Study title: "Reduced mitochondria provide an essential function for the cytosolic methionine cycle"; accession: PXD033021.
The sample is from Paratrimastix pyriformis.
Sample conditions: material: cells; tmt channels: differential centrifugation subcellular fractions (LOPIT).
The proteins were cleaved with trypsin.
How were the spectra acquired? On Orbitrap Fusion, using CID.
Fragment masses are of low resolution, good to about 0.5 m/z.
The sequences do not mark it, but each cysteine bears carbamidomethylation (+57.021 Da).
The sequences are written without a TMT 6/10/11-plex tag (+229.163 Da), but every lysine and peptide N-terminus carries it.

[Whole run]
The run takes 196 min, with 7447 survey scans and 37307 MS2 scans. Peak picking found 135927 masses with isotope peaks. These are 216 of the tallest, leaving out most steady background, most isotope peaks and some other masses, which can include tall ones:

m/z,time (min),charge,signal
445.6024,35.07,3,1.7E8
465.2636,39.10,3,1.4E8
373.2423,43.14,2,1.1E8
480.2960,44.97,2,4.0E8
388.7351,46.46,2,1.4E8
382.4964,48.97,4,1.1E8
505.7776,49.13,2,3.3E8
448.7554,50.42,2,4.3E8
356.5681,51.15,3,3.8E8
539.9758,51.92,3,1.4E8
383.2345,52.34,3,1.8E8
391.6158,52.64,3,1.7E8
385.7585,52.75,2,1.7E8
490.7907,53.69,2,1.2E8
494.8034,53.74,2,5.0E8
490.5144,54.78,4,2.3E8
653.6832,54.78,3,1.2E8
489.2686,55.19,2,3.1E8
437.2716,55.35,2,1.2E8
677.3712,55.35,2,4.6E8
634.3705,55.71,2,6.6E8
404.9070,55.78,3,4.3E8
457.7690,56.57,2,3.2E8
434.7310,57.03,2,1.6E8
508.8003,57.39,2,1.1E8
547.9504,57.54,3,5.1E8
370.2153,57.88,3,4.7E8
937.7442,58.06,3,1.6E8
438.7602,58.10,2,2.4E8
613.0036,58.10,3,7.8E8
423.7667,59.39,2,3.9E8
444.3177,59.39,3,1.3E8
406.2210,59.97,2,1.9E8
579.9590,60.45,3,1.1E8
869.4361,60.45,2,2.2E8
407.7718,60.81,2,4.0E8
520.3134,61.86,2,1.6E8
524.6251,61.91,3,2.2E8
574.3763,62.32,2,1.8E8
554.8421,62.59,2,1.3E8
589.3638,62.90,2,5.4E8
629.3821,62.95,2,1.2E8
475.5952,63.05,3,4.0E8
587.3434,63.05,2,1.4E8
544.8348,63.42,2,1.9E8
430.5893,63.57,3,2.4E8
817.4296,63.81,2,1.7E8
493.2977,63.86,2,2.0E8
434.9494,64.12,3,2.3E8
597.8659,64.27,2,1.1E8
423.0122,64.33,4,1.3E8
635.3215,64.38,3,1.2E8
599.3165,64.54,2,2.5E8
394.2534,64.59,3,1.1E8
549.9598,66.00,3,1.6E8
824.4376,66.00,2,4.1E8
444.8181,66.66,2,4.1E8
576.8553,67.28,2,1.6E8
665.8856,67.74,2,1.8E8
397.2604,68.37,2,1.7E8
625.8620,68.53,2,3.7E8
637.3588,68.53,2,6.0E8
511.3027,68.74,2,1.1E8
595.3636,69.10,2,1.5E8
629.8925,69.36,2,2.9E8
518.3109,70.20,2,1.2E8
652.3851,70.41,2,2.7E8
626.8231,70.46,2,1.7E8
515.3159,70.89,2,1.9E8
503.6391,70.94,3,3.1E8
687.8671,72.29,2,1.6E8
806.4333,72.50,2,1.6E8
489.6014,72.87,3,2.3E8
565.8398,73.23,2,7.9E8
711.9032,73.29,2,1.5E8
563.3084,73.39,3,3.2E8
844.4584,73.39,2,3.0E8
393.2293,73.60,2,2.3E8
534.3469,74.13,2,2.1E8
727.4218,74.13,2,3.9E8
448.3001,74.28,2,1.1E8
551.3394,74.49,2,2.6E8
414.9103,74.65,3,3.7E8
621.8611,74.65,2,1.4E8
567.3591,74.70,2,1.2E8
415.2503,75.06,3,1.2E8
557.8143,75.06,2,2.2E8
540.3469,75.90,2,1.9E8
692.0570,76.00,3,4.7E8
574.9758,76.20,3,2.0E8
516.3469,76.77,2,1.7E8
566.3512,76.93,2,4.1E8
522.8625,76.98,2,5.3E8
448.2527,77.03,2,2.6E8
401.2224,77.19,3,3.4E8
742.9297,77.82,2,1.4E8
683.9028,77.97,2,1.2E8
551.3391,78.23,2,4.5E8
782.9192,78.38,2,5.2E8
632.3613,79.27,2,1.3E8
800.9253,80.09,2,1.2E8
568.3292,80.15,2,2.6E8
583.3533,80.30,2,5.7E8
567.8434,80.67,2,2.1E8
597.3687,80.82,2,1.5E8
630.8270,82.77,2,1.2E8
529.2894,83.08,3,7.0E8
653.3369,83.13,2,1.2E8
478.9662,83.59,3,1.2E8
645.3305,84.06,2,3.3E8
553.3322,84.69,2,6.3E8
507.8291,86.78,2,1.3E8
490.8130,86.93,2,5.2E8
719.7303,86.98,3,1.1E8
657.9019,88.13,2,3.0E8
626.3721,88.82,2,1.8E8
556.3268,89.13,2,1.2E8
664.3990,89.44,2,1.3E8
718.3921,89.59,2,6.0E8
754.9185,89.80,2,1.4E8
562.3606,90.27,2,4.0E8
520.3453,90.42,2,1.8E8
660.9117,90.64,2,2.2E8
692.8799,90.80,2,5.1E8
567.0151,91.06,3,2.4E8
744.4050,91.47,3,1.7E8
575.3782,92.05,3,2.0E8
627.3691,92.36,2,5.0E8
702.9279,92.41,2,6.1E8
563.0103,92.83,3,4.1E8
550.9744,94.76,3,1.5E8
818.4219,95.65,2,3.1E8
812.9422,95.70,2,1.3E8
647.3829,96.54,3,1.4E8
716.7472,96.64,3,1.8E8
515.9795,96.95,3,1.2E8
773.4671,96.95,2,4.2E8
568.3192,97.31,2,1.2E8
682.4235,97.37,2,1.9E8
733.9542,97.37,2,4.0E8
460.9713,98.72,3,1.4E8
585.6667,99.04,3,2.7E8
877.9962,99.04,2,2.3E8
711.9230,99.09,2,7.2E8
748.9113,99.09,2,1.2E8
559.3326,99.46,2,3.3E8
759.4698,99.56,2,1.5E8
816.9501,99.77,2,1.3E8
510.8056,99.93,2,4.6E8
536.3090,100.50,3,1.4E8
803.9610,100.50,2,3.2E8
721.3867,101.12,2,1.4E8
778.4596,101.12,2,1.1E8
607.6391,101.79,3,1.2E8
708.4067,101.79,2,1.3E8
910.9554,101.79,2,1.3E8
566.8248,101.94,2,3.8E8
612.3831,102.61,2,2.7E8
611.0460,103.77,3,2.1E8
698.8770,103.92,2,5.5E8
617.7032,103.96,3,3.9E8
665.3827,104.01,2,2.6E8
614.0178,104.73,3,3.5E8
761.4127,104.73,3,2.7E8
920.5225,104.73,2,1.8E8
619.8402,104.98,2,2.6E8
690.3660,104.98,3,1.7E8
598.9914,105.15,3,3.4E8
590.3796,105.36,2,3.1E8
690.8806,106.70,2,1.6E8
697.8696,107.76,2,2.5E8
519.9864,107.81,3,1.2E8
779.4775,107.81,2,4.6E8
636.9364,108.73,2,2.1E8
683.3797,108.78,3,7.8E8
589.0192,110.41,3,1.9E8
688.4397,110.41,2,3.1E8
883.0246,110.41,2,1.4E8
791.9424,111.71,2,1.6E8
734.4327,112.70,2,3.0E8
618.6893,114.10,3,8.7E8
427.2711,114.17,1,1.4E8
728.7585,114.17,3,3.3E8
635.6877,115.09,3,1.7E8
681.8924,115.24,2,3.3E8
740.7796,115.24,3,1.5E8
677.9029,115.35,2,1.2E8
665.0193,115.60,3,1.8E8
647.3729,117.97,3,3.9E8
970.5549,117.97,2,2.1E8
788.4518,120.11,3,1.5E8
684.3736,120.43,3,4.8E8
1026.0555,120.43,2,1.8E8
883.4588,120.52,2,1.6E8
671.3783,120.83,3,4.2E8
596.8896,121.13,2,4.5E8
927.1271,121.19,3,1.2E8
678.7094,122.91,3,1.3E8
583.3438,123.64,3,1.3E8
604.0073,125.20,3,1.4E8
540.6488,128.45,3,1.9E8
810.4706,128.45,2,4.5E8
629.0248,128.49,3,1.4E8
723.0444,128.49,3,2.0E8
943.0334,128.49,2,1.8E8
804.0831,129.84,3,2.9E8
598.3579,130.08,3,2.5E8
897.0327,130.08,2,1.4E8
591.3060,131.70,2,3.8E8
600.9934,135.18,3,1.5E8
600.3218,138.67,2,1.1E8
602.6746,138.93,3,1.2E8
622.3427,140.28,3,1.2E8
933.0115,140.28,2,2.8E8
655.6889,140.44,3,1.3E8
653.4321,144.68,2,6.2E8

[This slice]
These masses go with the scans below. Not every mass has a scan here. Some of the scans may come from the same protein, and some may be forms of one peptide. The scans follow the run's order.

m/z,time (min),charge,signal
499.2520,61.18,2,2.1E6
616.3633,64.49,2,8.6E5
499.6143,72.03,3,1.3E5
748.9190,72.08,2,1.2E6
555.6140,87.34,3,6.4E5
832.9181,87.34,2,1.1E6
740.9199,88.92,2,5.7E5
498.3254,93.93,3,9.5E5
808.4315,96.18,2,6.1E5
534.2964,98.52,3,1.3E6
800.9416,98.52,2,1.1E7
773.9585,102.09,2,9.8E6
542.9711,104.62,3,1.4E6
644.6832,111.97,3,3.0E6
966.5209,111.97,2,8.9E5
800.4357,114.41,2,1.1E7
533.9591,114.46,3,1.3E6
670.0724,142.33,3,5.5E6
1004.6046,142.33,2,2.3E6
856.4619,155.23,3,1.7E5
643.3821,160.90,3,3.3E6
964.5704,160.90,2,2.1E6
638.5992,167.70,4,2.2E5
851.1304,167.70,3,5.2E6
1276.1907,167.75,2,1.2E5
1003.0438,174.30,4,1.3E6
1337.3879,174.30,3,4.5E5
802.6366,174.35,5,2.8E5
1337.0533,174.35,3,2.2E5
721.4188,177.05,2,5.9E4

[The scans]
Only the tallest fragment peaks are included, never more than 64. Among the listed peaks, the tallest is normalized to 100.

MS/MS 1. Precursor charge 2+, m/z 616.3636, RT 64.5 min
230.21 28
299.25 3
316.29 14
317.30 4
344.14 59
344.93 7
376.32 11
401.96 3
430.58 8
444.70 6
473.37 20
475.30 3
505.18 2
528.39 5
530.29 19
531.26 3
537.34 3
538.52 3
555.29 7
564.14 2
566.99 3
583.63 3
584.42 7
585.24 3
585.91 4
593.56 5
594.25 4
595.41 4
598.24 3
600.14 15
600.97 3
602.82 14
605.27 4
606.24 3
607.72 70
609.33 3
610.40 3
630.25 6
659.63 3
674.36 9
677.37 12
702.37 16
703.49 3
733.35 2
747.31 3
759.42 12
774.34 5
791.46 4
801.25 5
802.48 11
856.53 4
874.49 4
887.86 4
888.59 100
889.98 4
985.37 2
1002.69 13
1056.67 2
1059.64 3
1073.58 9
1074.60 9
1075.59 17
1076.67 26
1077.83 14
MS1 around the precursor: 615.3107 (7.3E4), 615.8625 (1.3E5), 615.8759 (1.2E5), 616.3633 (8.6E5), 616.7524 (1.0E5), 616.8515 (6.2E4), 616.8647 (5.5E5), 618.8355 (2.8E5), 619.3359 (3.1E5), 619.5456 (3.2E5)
Top candidate: NPNFGPK 99%
From: Uncharacterized protein (PAPYR_10154, A0ABQ8U6N1)
Fragment ions: 316.29 -> a1; 344.14 -> b1; 376.32 -> y1; 473.37 -> y2; 530.29 -> y3; 531.26 -> y3 M+1; 537.34 -> b3-18; 555.29 -> b3; 607.72 -> p-18^2; 674.36 -> a4; 677.37 -> y4; 702.37 -> b4; 703.49 -> b4 M+1; 759.42 -> b5; 774.34 -> y5-17; 791.46 -> y5; 856.53 -> b6; 888.59 -> y6

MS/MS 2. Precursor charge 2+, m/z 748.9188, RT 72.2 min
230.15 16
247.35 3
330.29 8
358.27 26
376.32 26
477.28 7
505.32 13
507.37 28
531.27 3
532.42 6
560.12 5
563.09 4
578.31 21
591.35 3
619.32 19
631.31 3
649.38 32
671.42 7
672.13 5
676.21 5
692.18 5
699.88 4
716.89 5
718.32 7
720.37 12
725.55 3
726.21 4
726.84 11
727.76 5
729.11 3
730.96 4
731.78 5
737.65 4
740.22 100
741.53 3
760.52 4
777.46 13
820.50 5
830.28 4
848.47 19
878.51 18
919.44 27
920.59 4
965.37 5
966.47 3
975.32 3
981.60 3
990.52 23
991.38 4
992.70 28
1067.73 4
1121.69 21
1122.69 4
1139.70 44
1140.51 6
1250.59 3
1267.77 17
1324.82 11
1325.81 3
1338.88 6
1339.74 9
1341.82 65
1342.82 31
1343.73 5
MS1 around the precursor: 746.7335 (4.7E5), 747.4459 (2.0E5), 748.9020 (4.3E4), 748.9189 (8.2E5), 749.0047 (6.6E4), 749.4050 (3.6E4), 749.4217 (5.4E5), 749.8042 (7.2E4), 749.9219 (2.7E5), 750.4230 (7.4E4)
Top candidate: QFNTQAAMK 99%
From: Small nuclear ribonucleoprotein component (PAPYR_3939, A0ABQ8UKZ9)
Fragment ions: 330.29 -> a1; 358.27 -> b1; 376.32 -> y1; 477.28 -> a2; 505.32 -> b2; 507.37 -> y2; 578.31 -> y3; 591.35 -> a3; 619.32 -> b3; 649.38 -> y4; 720.37 -> b4; 740.22 -> p-18^2; 760.52 -> y5-17; 777.46 -> y5; 820.50 -> a5; 848.47 -> b5; 878.51 -> y6; 919.44 -> b6; 920.59 -> b6 M+1; 990.52 -> b7; 991.38 -> b7 M+1; 992.70 -> y7; 1121.69 -> b8 or y8-18; 1139.70 -> y8; 1140.51 -> y8 M+1

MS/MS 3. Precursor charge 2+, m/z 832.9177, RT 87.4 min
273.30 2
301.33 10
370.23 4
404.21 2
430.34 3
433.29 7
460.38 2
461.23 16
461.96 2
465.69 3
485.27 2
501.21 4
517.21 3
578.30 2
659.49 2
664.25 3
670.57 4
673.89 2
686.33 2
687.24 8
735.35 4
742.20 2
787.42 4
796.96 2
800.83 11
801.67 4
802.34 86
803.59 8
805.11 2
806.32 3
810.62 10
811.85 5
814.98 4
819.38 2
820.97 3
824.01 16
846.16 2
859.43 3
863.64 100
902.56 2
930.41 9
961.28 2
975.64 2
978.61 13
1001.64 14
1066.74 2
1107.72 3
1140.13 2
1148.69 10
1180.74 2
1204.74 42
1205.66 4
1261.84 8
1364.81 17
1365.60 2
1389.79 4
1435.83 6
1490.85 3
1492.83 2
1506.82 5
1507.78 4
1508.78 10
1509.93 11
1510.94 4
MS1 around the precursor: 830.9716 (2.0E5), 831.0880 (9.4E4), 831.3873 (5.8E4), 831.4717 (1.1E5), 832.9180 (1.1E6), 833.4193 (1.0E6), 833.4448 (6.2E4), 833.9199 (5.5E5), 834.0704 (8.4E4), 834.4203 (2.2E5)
Top candidate: ACPEN[Deamidated]GAAFLQTR 99%
From: Uncharacterized protein (PAPYR_10154, A0ABQ8U6N1)
Fragment ions: 273.30 -> a1; 301.33 -> b1; 433.29 -> a2; 461.23 -> b2; 687.24 -> b4; 735.35 -> y6; 802.34 -> b5; 824.01 -> p-18^2; 859.43 -> b6; 863.64 -> y8; 930.41 -> b7; 978.61 -> y9; 1001.64 -> b8; 1107.72 -> y10; 1148.69 -> b9; 1204.74 -> y11; 1205.66 -> y11 M+1; 1261.84 -> b10; 1364.81 -> y12; 1389.79 -> b11; 1490.85 -> b12

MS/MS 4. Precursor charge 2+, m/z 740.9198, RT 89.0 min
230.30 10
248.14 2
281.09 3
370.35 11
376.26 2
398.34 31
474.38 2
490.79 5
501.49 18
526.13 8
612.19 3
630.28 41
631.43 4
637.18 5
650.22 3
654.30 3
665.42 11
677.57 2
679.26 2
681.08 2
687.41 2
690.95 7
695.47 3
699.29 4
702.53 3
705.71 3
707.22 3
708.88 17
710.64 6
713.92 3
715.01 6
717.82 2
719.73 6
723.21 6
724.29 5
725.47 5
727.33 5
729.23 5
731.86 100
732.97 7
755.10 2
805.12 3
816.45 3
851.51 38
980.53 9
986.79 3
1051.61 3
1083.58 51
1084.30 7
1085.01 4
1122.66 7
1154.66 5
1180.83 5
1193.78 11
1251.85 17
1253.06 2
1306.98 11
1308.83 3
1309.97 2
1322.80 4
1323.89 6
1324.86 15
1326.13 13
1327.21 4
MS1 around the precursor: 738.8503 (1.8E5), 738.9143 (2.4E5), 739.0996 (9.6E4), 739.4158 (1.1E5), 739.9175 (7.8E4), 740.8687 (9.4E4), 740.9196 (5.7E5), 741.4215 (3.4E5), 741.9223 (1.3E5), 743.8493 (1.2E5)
Top candidate: PAPGLADEAAAIR 99%
From: Nickel-dependent lactate racemase (PAPYR_8454, A0ABQ8UAL0)
Fragment ions: 370.35 -> a2; 398.34 -> b2; 501.49 -> y5; 630.28 -> y6; 631.43 -> y6 M+1; 665.42 -> b5; 727.33 -> y7-18; 731.86 -> p-18^2; 816.45 -> y8; 851.51 -> b7; 980.53 -> b8; 1051.61 -> b9; 1083.58 -> y11; 1122.66 -> b10; 1154.66 -> y12; 1193.78 -> b11

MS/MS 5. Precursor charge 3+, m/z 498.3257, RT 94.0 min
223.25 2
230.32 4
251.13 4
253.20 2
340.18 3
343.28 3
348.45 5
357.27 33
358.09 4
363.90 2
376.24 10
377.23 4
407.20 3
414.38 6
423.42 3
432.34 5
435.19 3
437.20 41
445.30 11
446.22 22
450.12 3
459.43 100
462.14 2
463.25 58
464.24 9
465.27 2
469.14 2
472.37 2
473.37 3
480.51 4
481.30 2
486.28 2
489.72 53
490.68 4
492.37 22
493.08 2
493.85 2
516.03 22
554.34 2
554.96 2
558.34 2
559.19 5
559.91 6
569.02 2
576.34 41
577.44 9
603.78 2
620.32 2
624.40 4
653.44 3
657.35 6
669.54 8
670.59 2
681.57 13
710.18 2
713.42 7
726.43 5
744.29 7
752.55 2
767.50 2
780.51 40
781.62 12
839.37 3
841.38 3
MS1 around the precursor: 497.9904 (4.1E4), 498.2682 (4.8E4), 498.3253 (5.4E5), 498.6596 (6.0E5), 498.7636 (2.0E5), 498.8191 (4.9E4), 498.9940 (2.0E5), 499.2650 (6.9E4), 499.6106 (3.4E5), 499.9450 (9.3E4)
Top candidate: LAPLGVHLSK 99%
From: Small nuclear ribonucleoprotein component (PAPYR_3939, A0ABQ8UKZ9)
Fragment ions: 343.28 -> b1; 357.27 -> y4^2; 376.24 -> y1; 414.38 -> b2; 445.30 -> y2-18; 446.22 -> y2-17; 459.43 -> b7^2; 463.25 -> y2; 464.24 -> y2 M+1; 516.03 -> b8^2; 576.34 -> y3; 577.44 -> y3 M+1; 624.40 -> b4; 681.57 -> b5; 713.42 -> y4; 780.51 -> b6; 781.62 -> b6 M+1

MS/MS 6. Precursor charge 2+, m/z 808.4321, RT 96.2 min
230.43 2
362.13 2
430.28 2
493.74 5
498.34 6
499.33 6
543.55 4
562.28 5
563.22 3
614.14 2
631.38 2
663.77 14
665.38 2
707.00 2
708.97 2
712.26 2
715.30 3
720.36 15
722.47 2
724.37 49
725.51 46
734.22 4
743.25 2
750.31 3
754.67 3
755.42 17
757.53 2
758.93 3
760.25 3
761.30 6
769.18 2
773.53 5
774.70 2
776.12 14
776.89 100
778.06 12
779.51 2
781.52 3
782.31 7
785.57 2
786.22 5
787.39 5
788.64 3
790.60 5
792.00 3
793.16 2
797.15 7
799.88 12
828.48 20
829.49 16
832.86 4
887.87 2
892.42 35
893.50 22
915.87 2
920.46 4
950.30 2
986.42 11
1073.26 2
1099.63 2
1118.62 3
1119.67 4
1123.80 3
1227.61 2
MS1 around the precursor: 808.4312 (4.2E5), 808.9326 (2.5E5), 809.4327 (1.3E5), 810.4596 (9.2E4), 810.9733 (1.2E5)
Top candidate: AELSM[Oxidation]DPEPLLR 90%
From: Small nuclear ribonucleoprotein component (PAPYR_3939, A0ABQ8UKZ9)
Fragment ions: 430.28 -> b2; 493.74 -> y8^2; 498.34 -> y4; 724.37 -> y6; 892.42 -> b6; 893.50 -> b6 M+1; 986.42 -> y8; 1118.62 -> b8

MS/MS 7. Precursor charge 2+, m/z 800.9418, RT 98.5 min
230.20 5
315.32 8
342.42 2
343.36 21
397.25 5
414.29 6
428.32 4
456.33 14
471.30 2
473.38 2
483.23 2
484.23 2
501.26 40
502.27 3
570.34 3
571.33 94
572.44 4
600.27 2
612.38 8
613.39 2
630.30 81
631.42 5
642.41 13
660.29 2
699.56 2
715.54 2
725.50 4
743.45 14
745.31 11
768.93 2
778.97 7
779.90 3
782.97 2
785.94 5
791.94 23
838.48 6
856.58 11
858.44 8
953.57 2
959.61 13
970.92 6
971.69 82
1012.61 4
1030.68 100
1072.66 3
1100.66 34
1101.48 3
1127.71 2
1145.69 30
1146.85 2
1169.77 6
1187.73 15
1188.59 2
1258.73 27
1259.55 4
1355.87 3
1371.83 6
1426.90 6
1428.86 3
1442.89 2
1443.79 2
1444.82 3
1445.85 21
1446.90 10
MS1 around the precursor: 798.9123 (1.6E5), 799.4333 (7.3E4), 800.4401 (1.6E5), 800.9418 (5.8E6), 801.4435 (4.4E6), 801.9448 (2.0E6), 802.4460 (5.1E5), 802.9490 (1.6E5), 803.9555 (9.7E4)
Top candidate: LIDATIDESPAAR 99%
From: Small nuclear ribonucleoprotein component (PAPYR_3939, A0ABQ8UKZ9)
Fragment ions: 315.32 -> a1; 343.36 -> b1; 397.25 -> y4-17; 414.29 -> y4; 428.32 -> a2; 456.33 -> b2; 483.23 -> y5-18; 501.26 -> y5; 502.27 -> y5 M+1; 571.33 -> b3; 572.44 -> b3 M+1; 612.38 -> y6-18; 630.30 -> y6; 631.42 -> y6 M+1; 642.41 -> b4; 715.54 -> a5; 725.50 -> b5-18; 743.45 -> b5; 745.31 -> y7; 791.94 -> p-18^2; 838.48 -> b6-18; 856.58 -> b6; 858.44 -> y8; 953.57 -> b7-18; 959.61 -> y9; 971.69 -> b7; 1012.61 -> y10-18; 1030.68 -> y10; 1072.66 -> a8; 1100.66 -> b8; 1101.48 -> b8 M+1; 1127.71 -> y11-18; 1145.69 -> y11; 1146.85 -> y11 M+1; 1169.77 -> b9-18; 1187.73 -> b9; 1188.59 -> b9 M+1; 1258.73 -> y12; 1259.55 -> y12 M+1; 1355.87 -> b11; 1426.90 -> b12

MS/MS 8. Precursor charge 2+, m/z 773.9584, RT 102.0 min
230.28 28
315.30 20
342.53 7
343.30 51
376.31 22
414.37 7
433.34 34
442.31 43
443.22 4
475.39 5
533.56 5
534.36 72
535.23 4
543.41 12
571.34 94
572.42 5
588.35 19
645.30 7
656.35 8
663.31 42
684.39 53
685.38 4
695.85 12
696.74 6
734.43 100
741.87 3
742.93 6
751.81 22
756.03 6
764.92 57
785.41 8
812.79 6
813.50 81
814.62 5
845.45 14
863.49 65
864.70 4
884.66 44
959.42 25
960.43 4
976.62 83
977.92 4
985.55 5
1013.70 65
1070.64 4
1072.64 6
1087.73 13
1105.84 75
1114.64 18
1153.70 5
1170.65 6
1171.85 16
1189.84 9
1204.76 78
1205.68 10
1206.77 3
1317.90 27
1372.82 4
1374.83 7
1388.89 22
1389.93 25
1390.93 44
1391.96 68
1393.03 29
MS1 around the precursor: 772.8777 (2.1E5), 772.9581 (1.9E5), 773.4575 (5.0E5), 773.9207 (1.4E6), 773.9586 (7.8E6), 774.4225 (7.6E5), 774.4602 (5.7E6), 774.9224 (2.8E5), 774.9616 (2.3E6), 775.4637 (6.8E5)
Top candidate: IDLNWSRGK 45%; alternatively none of these 55%
From: F-box protein (PAPYR_11145, A0ABQ8U4F1), if the peptide is right
Fragment ions: 315.30 -> a1; 343.30 -> b1; 376.31 -> y1; 433.34 -> y2; 543.41 -> a3; 571.34 -> b3; 764.92 -> p-18^2; 845.45 -> y5-17; 976.62 -> y6; 1072.64 -> y7-17; 1114.64 -> b7; 1153.70 -> b8-18; 1171.85 -> b8; 1204.76 -> y8; 1205.68 -> y8 M+1

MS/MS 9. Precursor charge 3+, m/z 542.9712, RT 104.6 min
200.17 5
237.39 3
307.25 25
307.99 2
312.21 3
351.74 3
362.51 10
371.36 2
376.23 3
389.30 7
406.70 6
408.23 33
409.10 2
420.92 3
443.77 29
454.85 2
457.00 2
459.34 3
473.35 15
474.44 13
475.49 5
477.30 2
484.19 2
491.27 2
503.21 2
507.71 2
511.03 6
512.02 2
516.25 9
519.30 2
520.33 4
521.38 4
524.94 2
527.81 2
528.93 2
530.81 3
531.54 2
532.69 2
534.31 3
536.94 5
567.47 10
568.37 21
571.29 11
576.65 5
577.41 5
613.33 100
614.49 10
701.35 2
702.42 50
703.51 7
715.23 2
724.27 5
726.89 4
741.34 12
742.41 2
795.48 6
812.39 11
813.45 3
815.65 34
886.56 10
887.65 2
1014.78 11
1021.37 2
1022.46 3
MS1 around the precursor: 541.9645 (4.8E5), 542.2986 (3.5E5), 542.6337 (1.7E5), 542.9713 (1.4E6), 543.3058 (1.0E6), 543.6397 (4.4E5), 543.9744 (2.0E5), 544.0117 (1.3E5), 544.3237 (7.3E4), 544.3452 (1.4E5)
Top candidate: VLEMIAQPGFHR 99%
From: Nickel-dependent lactate racemase (PAPYR_8454, A0ABQ8UAL0)
Fragment ions: 307.25 -> y5^2; 312.21 -> y2; 371.36 -> y6^2; 406.70 -> y7^2; 408.23 -> b5^2; 443.77 -> b6^2; 459.34 -> y3; 516.25 -> y4; 528.93 -> y9^2; 571.29 -> b3; 613.33 -> y5; 614.49 -> y5 M+1; 702.42 -> b4; 703.51 -> b4 M+1; 726.89 -> b11^2; 741.34 -> y6; 742.41 -> y6 M+1; 812.39 -> y7; 813.45 -> y7 M+1; 815.65 -> b5; 886.56 -> b6; 887.65 -> b6 M+1

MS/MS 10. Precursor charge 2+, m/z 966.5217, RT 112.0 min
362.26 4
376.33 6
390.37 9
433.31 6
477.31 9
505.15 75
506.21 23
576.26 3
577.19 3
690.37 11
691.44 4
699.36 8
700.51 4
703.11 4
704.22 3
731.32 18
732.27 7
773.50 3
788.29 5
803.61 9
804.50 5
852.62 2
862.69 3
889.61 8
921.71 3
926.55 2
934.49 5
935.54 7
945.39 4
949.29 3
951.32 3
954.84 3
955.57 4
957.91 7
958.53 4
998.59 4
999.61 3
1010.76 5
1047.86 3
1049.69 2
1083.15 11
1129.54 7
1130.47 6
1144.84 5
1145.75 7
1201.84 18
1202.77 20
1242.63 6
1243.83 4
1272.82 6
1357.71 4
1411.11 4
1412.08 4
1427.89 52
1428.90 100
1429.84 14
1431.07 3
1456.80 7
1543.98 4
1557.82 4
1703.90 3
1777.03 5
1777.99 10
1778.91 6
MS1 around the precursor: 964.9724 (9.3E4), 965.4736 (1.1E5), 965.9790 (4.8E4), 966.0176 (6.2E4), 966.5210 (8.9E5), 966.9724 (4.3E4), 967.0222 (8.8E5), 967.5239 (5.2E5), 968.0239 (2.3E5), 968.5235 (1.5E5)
Top candidate: CDPEGPLMLNVTK 99%
From: Small nuclear ribonucleoprotein component (PAPYR_3939, A0ABQ8UKZ9)
Fragment ions: 362.26 -> a1; 376.33 -> y1; 390.37 -> b1; 477.31 -> y2 or a2; 505.15 -> b2; 506.21 -> b2 M+1; 576.26 -> y3; 690.37 -> y4; 691.44 -> y4 M+1; 731.32 -> b4; 732.27 -> b4 M+1; 788.29 -> b5; 803.61 -> y5; 804.50 -> y5 M+1; 934.49 -> y6; 998.59 -> b7; 999.61 -> b7 M+1; 1047.86 -> y7; 1129.54 -> b8; 1130.47 -> b8 M+1; 1144.84 -> y8; 1201.84 -> y9; 1242.63 -> b9; 1427.89 -> y11

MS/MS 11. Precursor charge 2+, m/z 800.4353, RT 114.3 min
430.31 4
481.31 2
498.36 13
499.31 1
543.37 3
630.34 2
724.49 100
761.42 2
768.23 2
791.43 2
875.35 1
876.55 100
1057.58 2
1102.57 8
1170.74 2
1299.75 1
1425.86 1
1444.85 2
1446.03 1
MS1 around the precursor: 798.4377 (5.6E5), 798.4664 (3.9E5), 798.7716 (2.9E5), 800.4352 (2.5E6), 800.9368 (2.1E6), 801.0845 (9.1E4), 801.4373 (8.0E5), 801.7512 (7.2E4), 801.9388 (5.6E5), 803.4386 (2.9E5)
Compared with scan 6, this peptide measures about 15.99 Da lighter. Shared peaks include that scan's b2, y4 and y6. Shifted by that mass: scan 6's b6 to 876.55, b8 to 1102.57.
Top candidate: AELSMDPEPLLR 99%
From: Small nuclear ribonucleoprotein component (PAPYR_3939, A0ABQ8UKZ9)
Fragment ions: 430.31 -> b2; 498.36 -> y4; 499.31 -> y4 M+1; 543.37 -> b3; 630.34 -> b4; 724.49 -> y6; 761.42 -> b5; 876.55 -> b6; 1057.58 -> y9; 1102.57 -> b8; 1299.75 -> y11; 1425.86 -> b11

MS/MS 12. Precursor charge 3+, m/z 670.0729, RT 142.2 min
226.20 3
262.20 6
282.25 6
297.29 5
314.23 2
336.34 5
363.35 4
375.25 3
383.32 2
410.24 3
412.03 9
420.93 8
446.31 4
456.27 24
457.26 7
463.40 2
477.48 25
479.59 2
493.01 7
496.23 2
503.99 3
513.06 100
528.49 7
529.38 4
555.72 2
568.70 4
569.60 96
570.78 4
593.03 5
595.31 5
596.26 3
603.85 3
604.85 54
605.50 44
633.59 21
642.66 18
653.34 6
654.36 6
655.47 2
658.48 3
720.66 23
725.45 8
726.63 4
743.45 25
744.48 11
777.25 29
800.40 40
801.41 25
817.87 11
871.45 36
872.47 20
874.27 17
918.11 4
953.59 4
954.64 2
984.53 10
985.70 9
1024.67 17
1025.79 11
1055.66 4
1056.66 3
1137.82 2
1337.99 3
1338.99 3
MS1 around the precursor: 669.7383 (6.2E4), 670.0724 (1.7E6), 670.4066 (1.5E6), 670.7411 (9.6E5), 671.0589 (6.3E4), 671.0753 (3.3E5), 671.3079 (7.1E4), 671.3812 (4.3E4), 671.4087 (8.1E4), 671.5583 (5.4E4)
Top candidate: SIVLTPLAIAEPQALSR 99%
From: Small nuclear ribonucleoprotein component (PAPYR_3939, A0ABQ8UKZ9)
Fragment ions: 262.20 -> y2; 336.34 -> y6^2; 375.25 -> y3; 446.31 -> y4; 477.48 -> b7^2; 493.01 -> y9^2; 503.99 -> b8-18^2; 513.06 -> b8^2; 528.49 -> y10^2; 529.38 -> b3; 569.60 -> b9^2; 604.85 -> b10^2; 633.59 -> y12^2; 653.34 -> y6-18; 725.45 -> b5-18; 726.63 -> b5-18 M+1; 743.45 -> b5; 744.48 -> b5 M+1; 800.40 -> y7; 801.41 -> y7 M+1; 817.87 -> b14^2; 871.45 -> y8; 872.47 -> y8 M+1; 874.27 -> b15^2; 953.59 -> b7; 954.64 -> b7 M+1; 984.53 -> y9; 1024.67 -> b8; 1025.79 -> b8 M+1; 1055.66 -> y10; 1056.66 -> y10 M+1; 1137.82 -> b9

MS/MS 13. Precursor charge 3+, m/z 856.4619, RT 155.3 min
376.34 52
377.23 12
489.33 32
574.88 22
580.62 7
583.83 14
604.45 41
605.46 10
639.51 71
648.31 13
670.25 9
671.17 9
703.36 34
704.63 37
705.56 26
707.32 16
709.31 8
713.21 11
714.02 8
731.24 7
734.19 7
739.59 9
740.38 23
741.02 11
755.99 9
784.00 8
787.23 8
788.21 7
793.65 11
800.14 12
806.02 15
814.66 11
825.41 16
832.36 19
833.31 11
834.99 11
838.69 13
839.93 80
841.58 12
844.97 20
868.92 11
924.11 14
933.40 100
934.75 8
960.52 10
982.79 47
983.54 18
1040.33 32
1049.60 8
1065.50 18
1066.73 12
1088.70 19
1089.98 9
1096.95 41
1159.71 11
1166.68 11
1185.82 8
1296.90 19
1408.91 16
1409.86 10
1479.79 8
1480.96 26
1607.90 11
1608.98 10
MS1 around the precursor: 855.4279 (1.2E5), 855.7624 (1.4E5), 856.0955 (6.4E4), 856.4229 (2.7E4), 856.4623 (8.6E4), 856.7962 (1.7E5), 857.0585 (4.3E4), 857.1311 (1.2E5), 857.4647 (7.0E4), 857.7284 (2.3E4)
Top candidate: FLDEAM[Oxidation]LTELAQQEVDLK 99%
From: Small nuclear ribonucleoprotein component (PAPYR_3939, A0ABQ8UKZ9)
Fragment ions: 376.34 -> y1; 489.33 -> y2; 580.62 -> y8^2; 604.45 -> y3; 639.51 -> b9-18^2; 648.31 -> b9^2; 703.36 -> y4; 704.63 -> b10^2; 731.24 -> b11-18^2; 734.19 -> b4; 740.38 -> b11^2; 832.36 -> y5; 833.31 -> y5 M+1; 868.92 -> b13^2; 924.11 -> b14-18^2; 933.40 -> b14^2; 960.52 -> y6; 982.79 -> b15^2; 1040.33 -> b16^2; 1065.50 -> b7; 1088.70 -> y7; 1096.95 -> b17^2; 1159.71 -> y8; 1166.68 -> b8; 1408.91 -> b10; 1409.86 -> b10 M+1; 1479.79 -> b11; 1607.90 -> b12; 1608.98 -> b12 M+1

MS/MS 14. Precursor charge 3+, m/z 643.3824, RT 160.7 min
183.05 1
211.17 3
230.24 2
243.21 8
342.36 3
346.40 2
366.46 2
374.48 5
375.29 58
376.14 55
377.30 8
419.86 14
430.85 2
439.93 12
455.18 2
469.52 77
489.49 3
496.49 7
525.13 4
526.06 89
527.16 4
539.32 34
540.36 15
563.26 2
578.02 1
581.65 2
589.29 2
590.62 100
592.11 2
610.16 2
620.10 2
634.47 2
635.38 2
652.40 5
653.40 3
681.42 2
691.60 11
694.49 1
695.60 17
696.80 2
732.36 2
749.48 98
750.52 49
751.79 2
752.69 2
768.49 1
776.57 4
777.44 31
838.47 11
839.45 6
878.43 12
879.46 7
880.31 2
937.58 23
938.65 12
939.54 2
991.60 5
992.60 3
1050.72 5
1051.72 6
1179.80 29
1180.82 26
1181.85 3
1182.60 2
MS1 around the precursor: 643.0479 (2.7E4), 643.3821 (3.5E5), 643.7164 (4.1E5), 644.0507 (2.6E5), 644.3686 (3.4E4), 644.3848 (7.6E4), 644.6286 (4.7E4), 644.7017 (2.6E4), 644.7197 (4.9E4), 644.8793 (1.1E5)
Top candidate: SFVQFVLEPLYK 99%
From: Small nuclear ribonucleoprotein component (PAPYR_3939, A0ABQ8UKZ9)
Fragment ions: 375.29 -> y4^2; 419.86 -> b5^2; 439.93 -> y5^2; 469.52 -> b6^2; 496.49 -> y6^2; 526.06 -> b7^2; 539.32 -> y2; 540.36 -> y2 M+1; 590.62 -> b8^2; 635.38 -> y3-17; 652.40 -> y3; 691.60 -> b4; 695.60 -> b10^2; 749.48 -> y4; 750.52 -> y4 M+1; 838.47 -> b5; 839.45 -> b5 M+1; 878.43 -> y5; 879.46 -> y5 M+1; 937.58 -> b6; 938.65 -> b6 M+1; 991.60 -> y6; 992.60 -> y6 M+1; 1050.72 -> b7; 1179.80 -> b8; 1180.82 -> b8 M+1

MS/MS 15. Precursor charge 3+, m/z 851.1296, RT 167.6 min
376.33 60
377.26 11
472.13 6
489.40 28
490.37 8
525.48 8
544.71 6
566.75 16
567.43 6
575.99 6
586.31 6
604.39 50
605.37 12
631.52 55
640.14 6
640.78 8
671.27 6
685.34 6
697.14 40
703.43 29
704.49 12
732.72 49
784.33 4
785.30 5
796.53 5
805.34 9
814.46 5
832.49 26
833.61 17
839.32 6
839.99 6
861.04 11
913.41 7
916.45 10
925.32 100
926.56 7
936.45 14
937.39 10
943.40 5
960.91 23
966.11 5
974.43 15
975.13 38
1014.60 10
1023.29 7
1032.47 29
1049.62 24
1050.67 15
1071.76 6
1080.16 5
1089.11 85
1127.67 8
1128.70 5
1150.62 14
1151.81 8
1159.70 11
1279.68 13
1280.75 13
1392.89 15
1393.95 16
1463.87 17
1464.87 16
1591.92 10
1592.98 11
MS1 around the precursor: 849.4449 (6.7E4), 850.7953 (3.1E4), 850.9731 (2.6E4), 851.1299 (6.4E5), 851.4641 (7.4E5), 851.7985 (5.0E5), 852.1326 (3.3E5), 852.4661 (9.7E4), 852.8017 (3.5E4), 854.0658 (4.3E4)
Compared with scan 13, the neutral mass is about 16.00 Da lighter. Recurring here: scan 13's y1, y2, y3, y4, y5 and y8. Shifted by that mass, divided by the ion's charge: scan 13's b7 to 1049.62, b8 to 1150.62, b10 to 1392.89, b11 to 1463.87, b11^2 to 732.72.
Top candidate: FLDEAMLTELAQQEVDLK 99%
From: Small nuclear ribonucleoprotein component (PAPYR_3939, A0ABQ8UKZ9)
Fragment ions: 376.33 -> y1; 489.40 -> y2; 490.37 -> b2; 604.39 -> y3; 631.52 -> b9-18^2; 697.14 -> b10^2; 703.43 -> y4; 704.49 -> y4 M+1; 732.72 -> b11^2; 796.53 -> b12^2; 805.34 -> b5; 814.46 -> y5-18; 832.49 -> y5; 833.61 -> y5 M+1; 916.45 -> b14-18^2 or b14-17^2; 925.32 -> b14^2; 936.45 -> b6; 937.39 -> b6 M+1; 974.43 -> b15^2 or y15^2; 1049.62 -> b7; 1050.67 -> b7 M+1; 1150.62 -> b8; 1151.81 -> b8 M+1; 1159.70 -> y8; 1279.68 -> b9; 1280.75 -> b9 M+1; 1392.89 -> b10; 1393.95 -> b10 M+1; 1463.87 -> b11; 1464.87 -> b11 M+1; 1591.92 -> b12; 1592.98 -> b12 M+1

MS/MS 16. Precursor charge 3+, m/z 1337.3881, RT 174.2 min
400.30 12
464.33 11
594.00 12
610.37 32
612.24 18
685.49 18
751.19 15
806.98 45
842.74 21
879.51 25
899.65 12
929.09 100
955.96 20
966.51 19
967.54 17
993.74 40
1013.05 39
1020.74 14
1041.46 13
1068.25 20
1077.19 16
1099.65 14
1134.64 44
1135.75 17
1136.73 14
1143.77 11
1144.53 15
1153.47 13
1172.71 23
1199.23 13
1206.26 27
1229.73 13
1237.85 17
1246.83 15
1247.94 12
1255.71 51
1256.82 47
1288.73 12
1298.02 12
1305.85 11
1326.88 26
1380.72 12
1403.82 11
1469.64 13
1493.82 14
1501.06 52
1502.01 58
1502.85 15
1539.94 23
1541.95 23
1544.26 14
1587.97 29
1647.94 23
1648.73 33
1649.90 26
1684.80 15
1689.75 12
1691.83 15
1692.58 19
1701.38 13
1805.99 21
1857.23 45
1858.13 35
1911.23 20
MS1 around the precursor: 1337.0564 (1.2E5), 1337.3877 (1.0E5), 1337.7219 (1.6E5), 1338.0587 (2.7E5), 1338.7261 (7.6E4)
Top candidate: QVLDELNTIASQAAGGLLEPATSPAPTPASPTAPLQPR at M+1 90%
From: Small nuclear ribonucleoprotein component (PAPYR_3939, A0ABQ8UKZ9)
Fragment ions: 400.30 -> y3; 610.37 -> y5; 685.49 -> b4; 751.19 -> y15^2; 806.98 -> b13^2; 842.74 -> b14^2; 879.51 -> y8; 899.65 -> a6 or b16^2; 929.09 -> y19^2; 966.51 -> y9; 993.74 -> y20^2; 1020.74 -> y10-17; 1068.25 -> b19-18^2; 1077.19 -> b19^2; 1134.64 -> y11; 1135.75 -> y11 M+1; 1199.23 -> y25^2; 1237.85 -> b9-18; 1326.88 -> b10; 1403.82 -> y14; 1501.06 -> y15; 1502.01 -> y15 M+1; 1541.95 -> b12 or y32^2; 1587.97 -> y16; 1857.23 -> y19; 1858.13 -> y19 M+1; 1911.23 -> b17

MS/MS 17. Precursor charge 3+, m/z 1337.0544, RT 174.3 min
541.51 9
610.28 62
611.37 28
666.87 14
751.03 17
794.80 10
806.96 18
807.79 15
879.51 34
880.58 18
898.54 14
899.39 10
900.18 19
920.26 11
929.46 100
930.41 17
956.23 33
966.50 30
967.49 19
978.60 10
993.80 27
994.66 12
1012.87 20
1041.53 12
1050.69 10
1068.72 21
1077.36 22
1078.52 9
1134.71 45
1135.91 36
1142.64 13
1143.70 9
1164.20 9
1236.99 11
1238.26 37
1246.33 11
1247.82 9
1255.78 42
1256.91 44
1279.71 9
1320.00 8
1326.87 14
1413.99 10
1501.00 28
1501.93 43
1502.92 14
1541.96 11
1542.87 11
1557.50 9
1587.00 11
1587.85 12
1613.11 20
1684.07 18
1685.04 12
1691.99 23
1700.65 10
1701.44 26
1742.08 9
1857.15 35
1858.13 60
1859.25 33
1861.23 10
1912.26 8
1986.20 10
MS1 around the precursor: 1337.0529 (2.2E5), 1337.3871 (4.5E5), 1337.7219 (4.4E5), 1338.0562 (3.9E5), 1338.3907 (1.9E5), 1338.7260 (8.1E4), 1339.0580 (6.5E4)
Top candidate: QVLDELNTIASQAAGGLLEPATSPAPTPASPTAPLQPR 90%
From: Small nuclear ribonucleoprotein component (PAPYR_3939, A0ABQ8UKZ9)
Fragment ions: 610.28 -> y5; 611.37 -> y5 M+1; 666.87 -> y13^2; 751.03 -> y15^2; 794.80 -> y16^2; 879.51 -> y8; 880.58 -> y8 M+1; 920.26 -> y19-18^2; 929.46 -> y19^2; 956.23 -> b17^2; 966.50 -> y9; 967.49 -> y9 M+1; 993.80 -> y20^2; 1012.87 -> b18^2; 1077.36 -> b19^2; 1134.71 -> y11; 1135.91 -> y11 M+1; 1142.64 -> b8; 1143.70 -> b8 M+1; 1246.33 -> b23-18^2; 1255.78 -> b9; 1326.87 -> b10; 1413.99 -> b11; 1501.00 -> y15; 1541.96 -> b12 or y32^2; 1587.85 -> y16; 1613.11 -> b13; 1684.07 -> b14; 1685.04 -> b14 M+1; 1700.65 -> b33^2; 1742.08 -> y18-18; 1857.15 -> y19; 1986.20 -> y20

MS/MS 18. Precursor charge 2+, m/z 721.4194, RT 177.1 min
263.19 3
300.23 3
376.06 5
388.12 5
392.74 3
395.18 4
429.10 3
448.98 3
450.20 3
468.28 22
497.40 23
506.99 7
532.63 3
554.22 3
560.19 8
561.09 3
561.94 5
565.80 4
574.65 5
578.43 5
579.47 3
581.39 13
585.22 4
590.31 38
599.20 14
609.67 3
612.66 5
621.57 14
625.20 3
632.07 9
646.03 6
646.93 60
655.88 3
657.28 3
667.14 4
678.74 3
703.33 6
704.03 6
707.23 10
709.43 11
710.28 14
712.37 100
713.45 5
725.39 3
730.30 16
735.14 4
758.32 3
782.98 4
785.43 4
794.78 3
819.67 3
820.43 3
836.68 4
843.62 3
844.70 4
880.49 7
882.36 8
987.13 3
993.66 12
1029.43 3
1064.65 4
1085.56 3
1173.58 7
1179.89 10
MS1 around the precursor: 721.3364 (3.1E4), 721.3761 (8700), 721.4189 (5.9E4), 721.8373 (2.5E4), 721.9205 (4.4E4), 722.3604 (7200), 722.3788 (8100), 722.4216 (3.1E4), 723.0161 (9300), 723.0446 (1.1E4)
Top candidate: QAGIIPALADLM 99%
From: Uncharacterized protein (PAPYR_10154, A0ABQ8U6N1)
Fragment ions: 263.19 -> y2; 429.10 -> b2; 468.28 -> b3-18; 581.39 -> b4-18; 599.20 -> b4; 730.30 -> y7; 880.49 -> b7; 993.66 -> b8; 1064.65 -> b9; 1179.89 -> b10

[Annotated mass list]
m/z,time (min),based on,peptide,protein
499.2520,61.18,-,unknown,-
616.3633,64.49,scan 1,NPNFGPK,Uncharacterized protein (A0ABQ8U6N1)
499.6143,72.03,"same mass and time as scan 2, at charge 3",QFNTQAAMK,Small nuclear ribonucleoprotein component (A0ABQ8UKZ9)
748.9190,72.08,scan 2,QFNTQAAMK,Small nuclear ribonucleoprotein component (A0ABQ8UKZ9)
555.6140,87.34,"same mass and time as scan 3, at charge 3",ACPEN[Deamidated]GAAFLQTR,Uncharacterized protein (A0ABQ8U6N1)
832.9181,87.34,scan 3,ACPEN[Deamidated]GAAFLQTR,Uncharacterized protein (A0ABQ8U6N1)
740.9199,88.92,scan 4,PAPGLADEAAAIR,Nickel-dependent lactate racemase (A0ABQ8UAL0)
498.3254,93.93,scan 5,LAPLGVHLSK,Small nuclear ribonucleoprotein component (A0ABQ8UKZ9)
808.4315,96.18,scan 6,AELSM[Oxidation]DPEPLLR,Small nuclear ribonucleoprotein component (A0ABQ8UKZ9)
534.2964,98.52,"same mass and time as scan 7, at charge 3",LIDATIDESPAAR,Small nuclear ribonucleoprotein component (A0ABQ8UKZ9)
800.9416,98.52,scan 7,LIDATIDESPAAR,Small nuclear ribonucleoprotein component (A0ABQ8UKZ9)
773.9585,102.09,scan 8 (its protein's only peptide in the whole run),IDLNWSRGK (only a guess),"F-box protein (A0ABQ8U4F1), if the peptide is right (rests on one peptide)"
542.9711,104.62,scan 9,VLEMIAQPGFHR,Nickel-dependent lactate racemase (A0ABQ8UAL0)
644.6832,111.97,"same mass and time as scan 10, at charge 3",CDPEGPLMLNVTK,Small nuclear ribonucleoprotein component (A0ABQ8UKZ9)
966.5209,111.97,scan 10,CDPEGPLMLNVTK,Small nuclear ribonucleoprotein component (A0ABQ8UKZ9)
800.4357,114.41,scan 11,AELSMDPEPLLR,Small nuclear ribonucleoprotein component (A0ABQ8UKZ9)
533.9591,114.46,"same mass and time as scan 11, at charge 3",AELSMDPEPLLR,Small nuclear ribonucleoprotein component (A0ABQ8UKZ9)
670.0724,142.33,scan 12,SIVLTPLAIAEPQALSR,Small nuclear ribonucleoprotein component (A0ABQ8UKZ9)
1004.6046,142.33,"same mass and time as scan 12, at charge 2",SIVLTPLAIAEPQALSR,Small nuclear ribonucleoprotein component (A0ABQ8UKZ9)
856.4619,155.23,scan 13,FLDEAM[Oxidation]LTELAQQEVDLK,Small nuclear ribonucleoprotein component (A0ABQ8UKZ9)
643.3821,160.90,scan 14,SFVQFVLEPLYK,Small nuclear ribonucleoprotein component (A0ABQ8UKZ9)
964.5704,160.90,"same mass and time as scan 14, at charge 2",SFVQFVLEPLYK,Small nuclear ribonucleoprotein component (A0ABQ8UKZ9)
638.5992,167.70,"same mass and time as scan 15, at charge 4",FLDEAMLTELAQQEVDLK,Small nuclear ribonucleoprotein component (A0ABQ8UKZ9)
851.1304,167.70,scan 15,FLDEAMLTELAQQEVDLK,Small nuclear ribonucleoprotein component (A0ABQ8UKZ9)
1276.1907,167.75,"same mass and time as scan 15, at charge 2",FLDEAMLTELAQQEVDLK,Small nuclear ribonucleoprotein component (A0ABQ8UKZ9)
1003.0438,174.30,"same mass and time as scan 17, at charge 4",QVLDELNTIASQAAGGLLEPATSPAPTPASPTAPLQPR,Small nuclear ribonucleoprotein component (A0ABQ8UKZ9)
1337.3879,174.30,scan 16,QVLDELNTIASQAAGGLLEPATSPAPTPASPTAPLQPR at M+1,Small nuclear ribonucleoprotein component (A0ABQ8UKZ9)
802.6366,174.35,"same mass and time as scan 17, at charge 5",QVLDELNTIASQAAGGLLEPATSPAPTPASPTAPLQPR,Small nuclear ribonucleoprotein component (A0ABQ8UKZ9)
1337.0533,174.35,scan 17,QVLDELNTIASQAAGGLLEPATSPAPTPASPTAPLQPR,Small nuclear ribonucleoprotein component (A0ABQ8UKZ9)
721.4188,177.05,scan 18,QAGIIPALADLM,Uncharacterized protein (A0ABQ8U6N1)

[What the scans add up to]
- Scans 1, 3 and 18: 3 peptides of Uncharacterized protein (PAPYR_10154, A0ABQ8U6N1). These scans cover residues 94-100, 297-308 and 331-343 of its 371 residues.
- Scans 2, 5, 6, 7, 10, 11, 12, 13, 14, 15, 16 and 17: 9 peptides of Small nuclear ribonucleoprotein component (PAPYR_3939, A0ABQ8UKZ9). These scans cover residues 285-322, 412-423, 440-461, 512-524, 628-636, 814-826, 938-954 and 975-992 of its 995 residues.
- Scans 4 and 9: 2 peptides of Nickel-dependent lactate racemase (PAPYR_8454, A0ABQ8UAL0). These scans cover residues 31-43 and 354-365 of its 452 residues.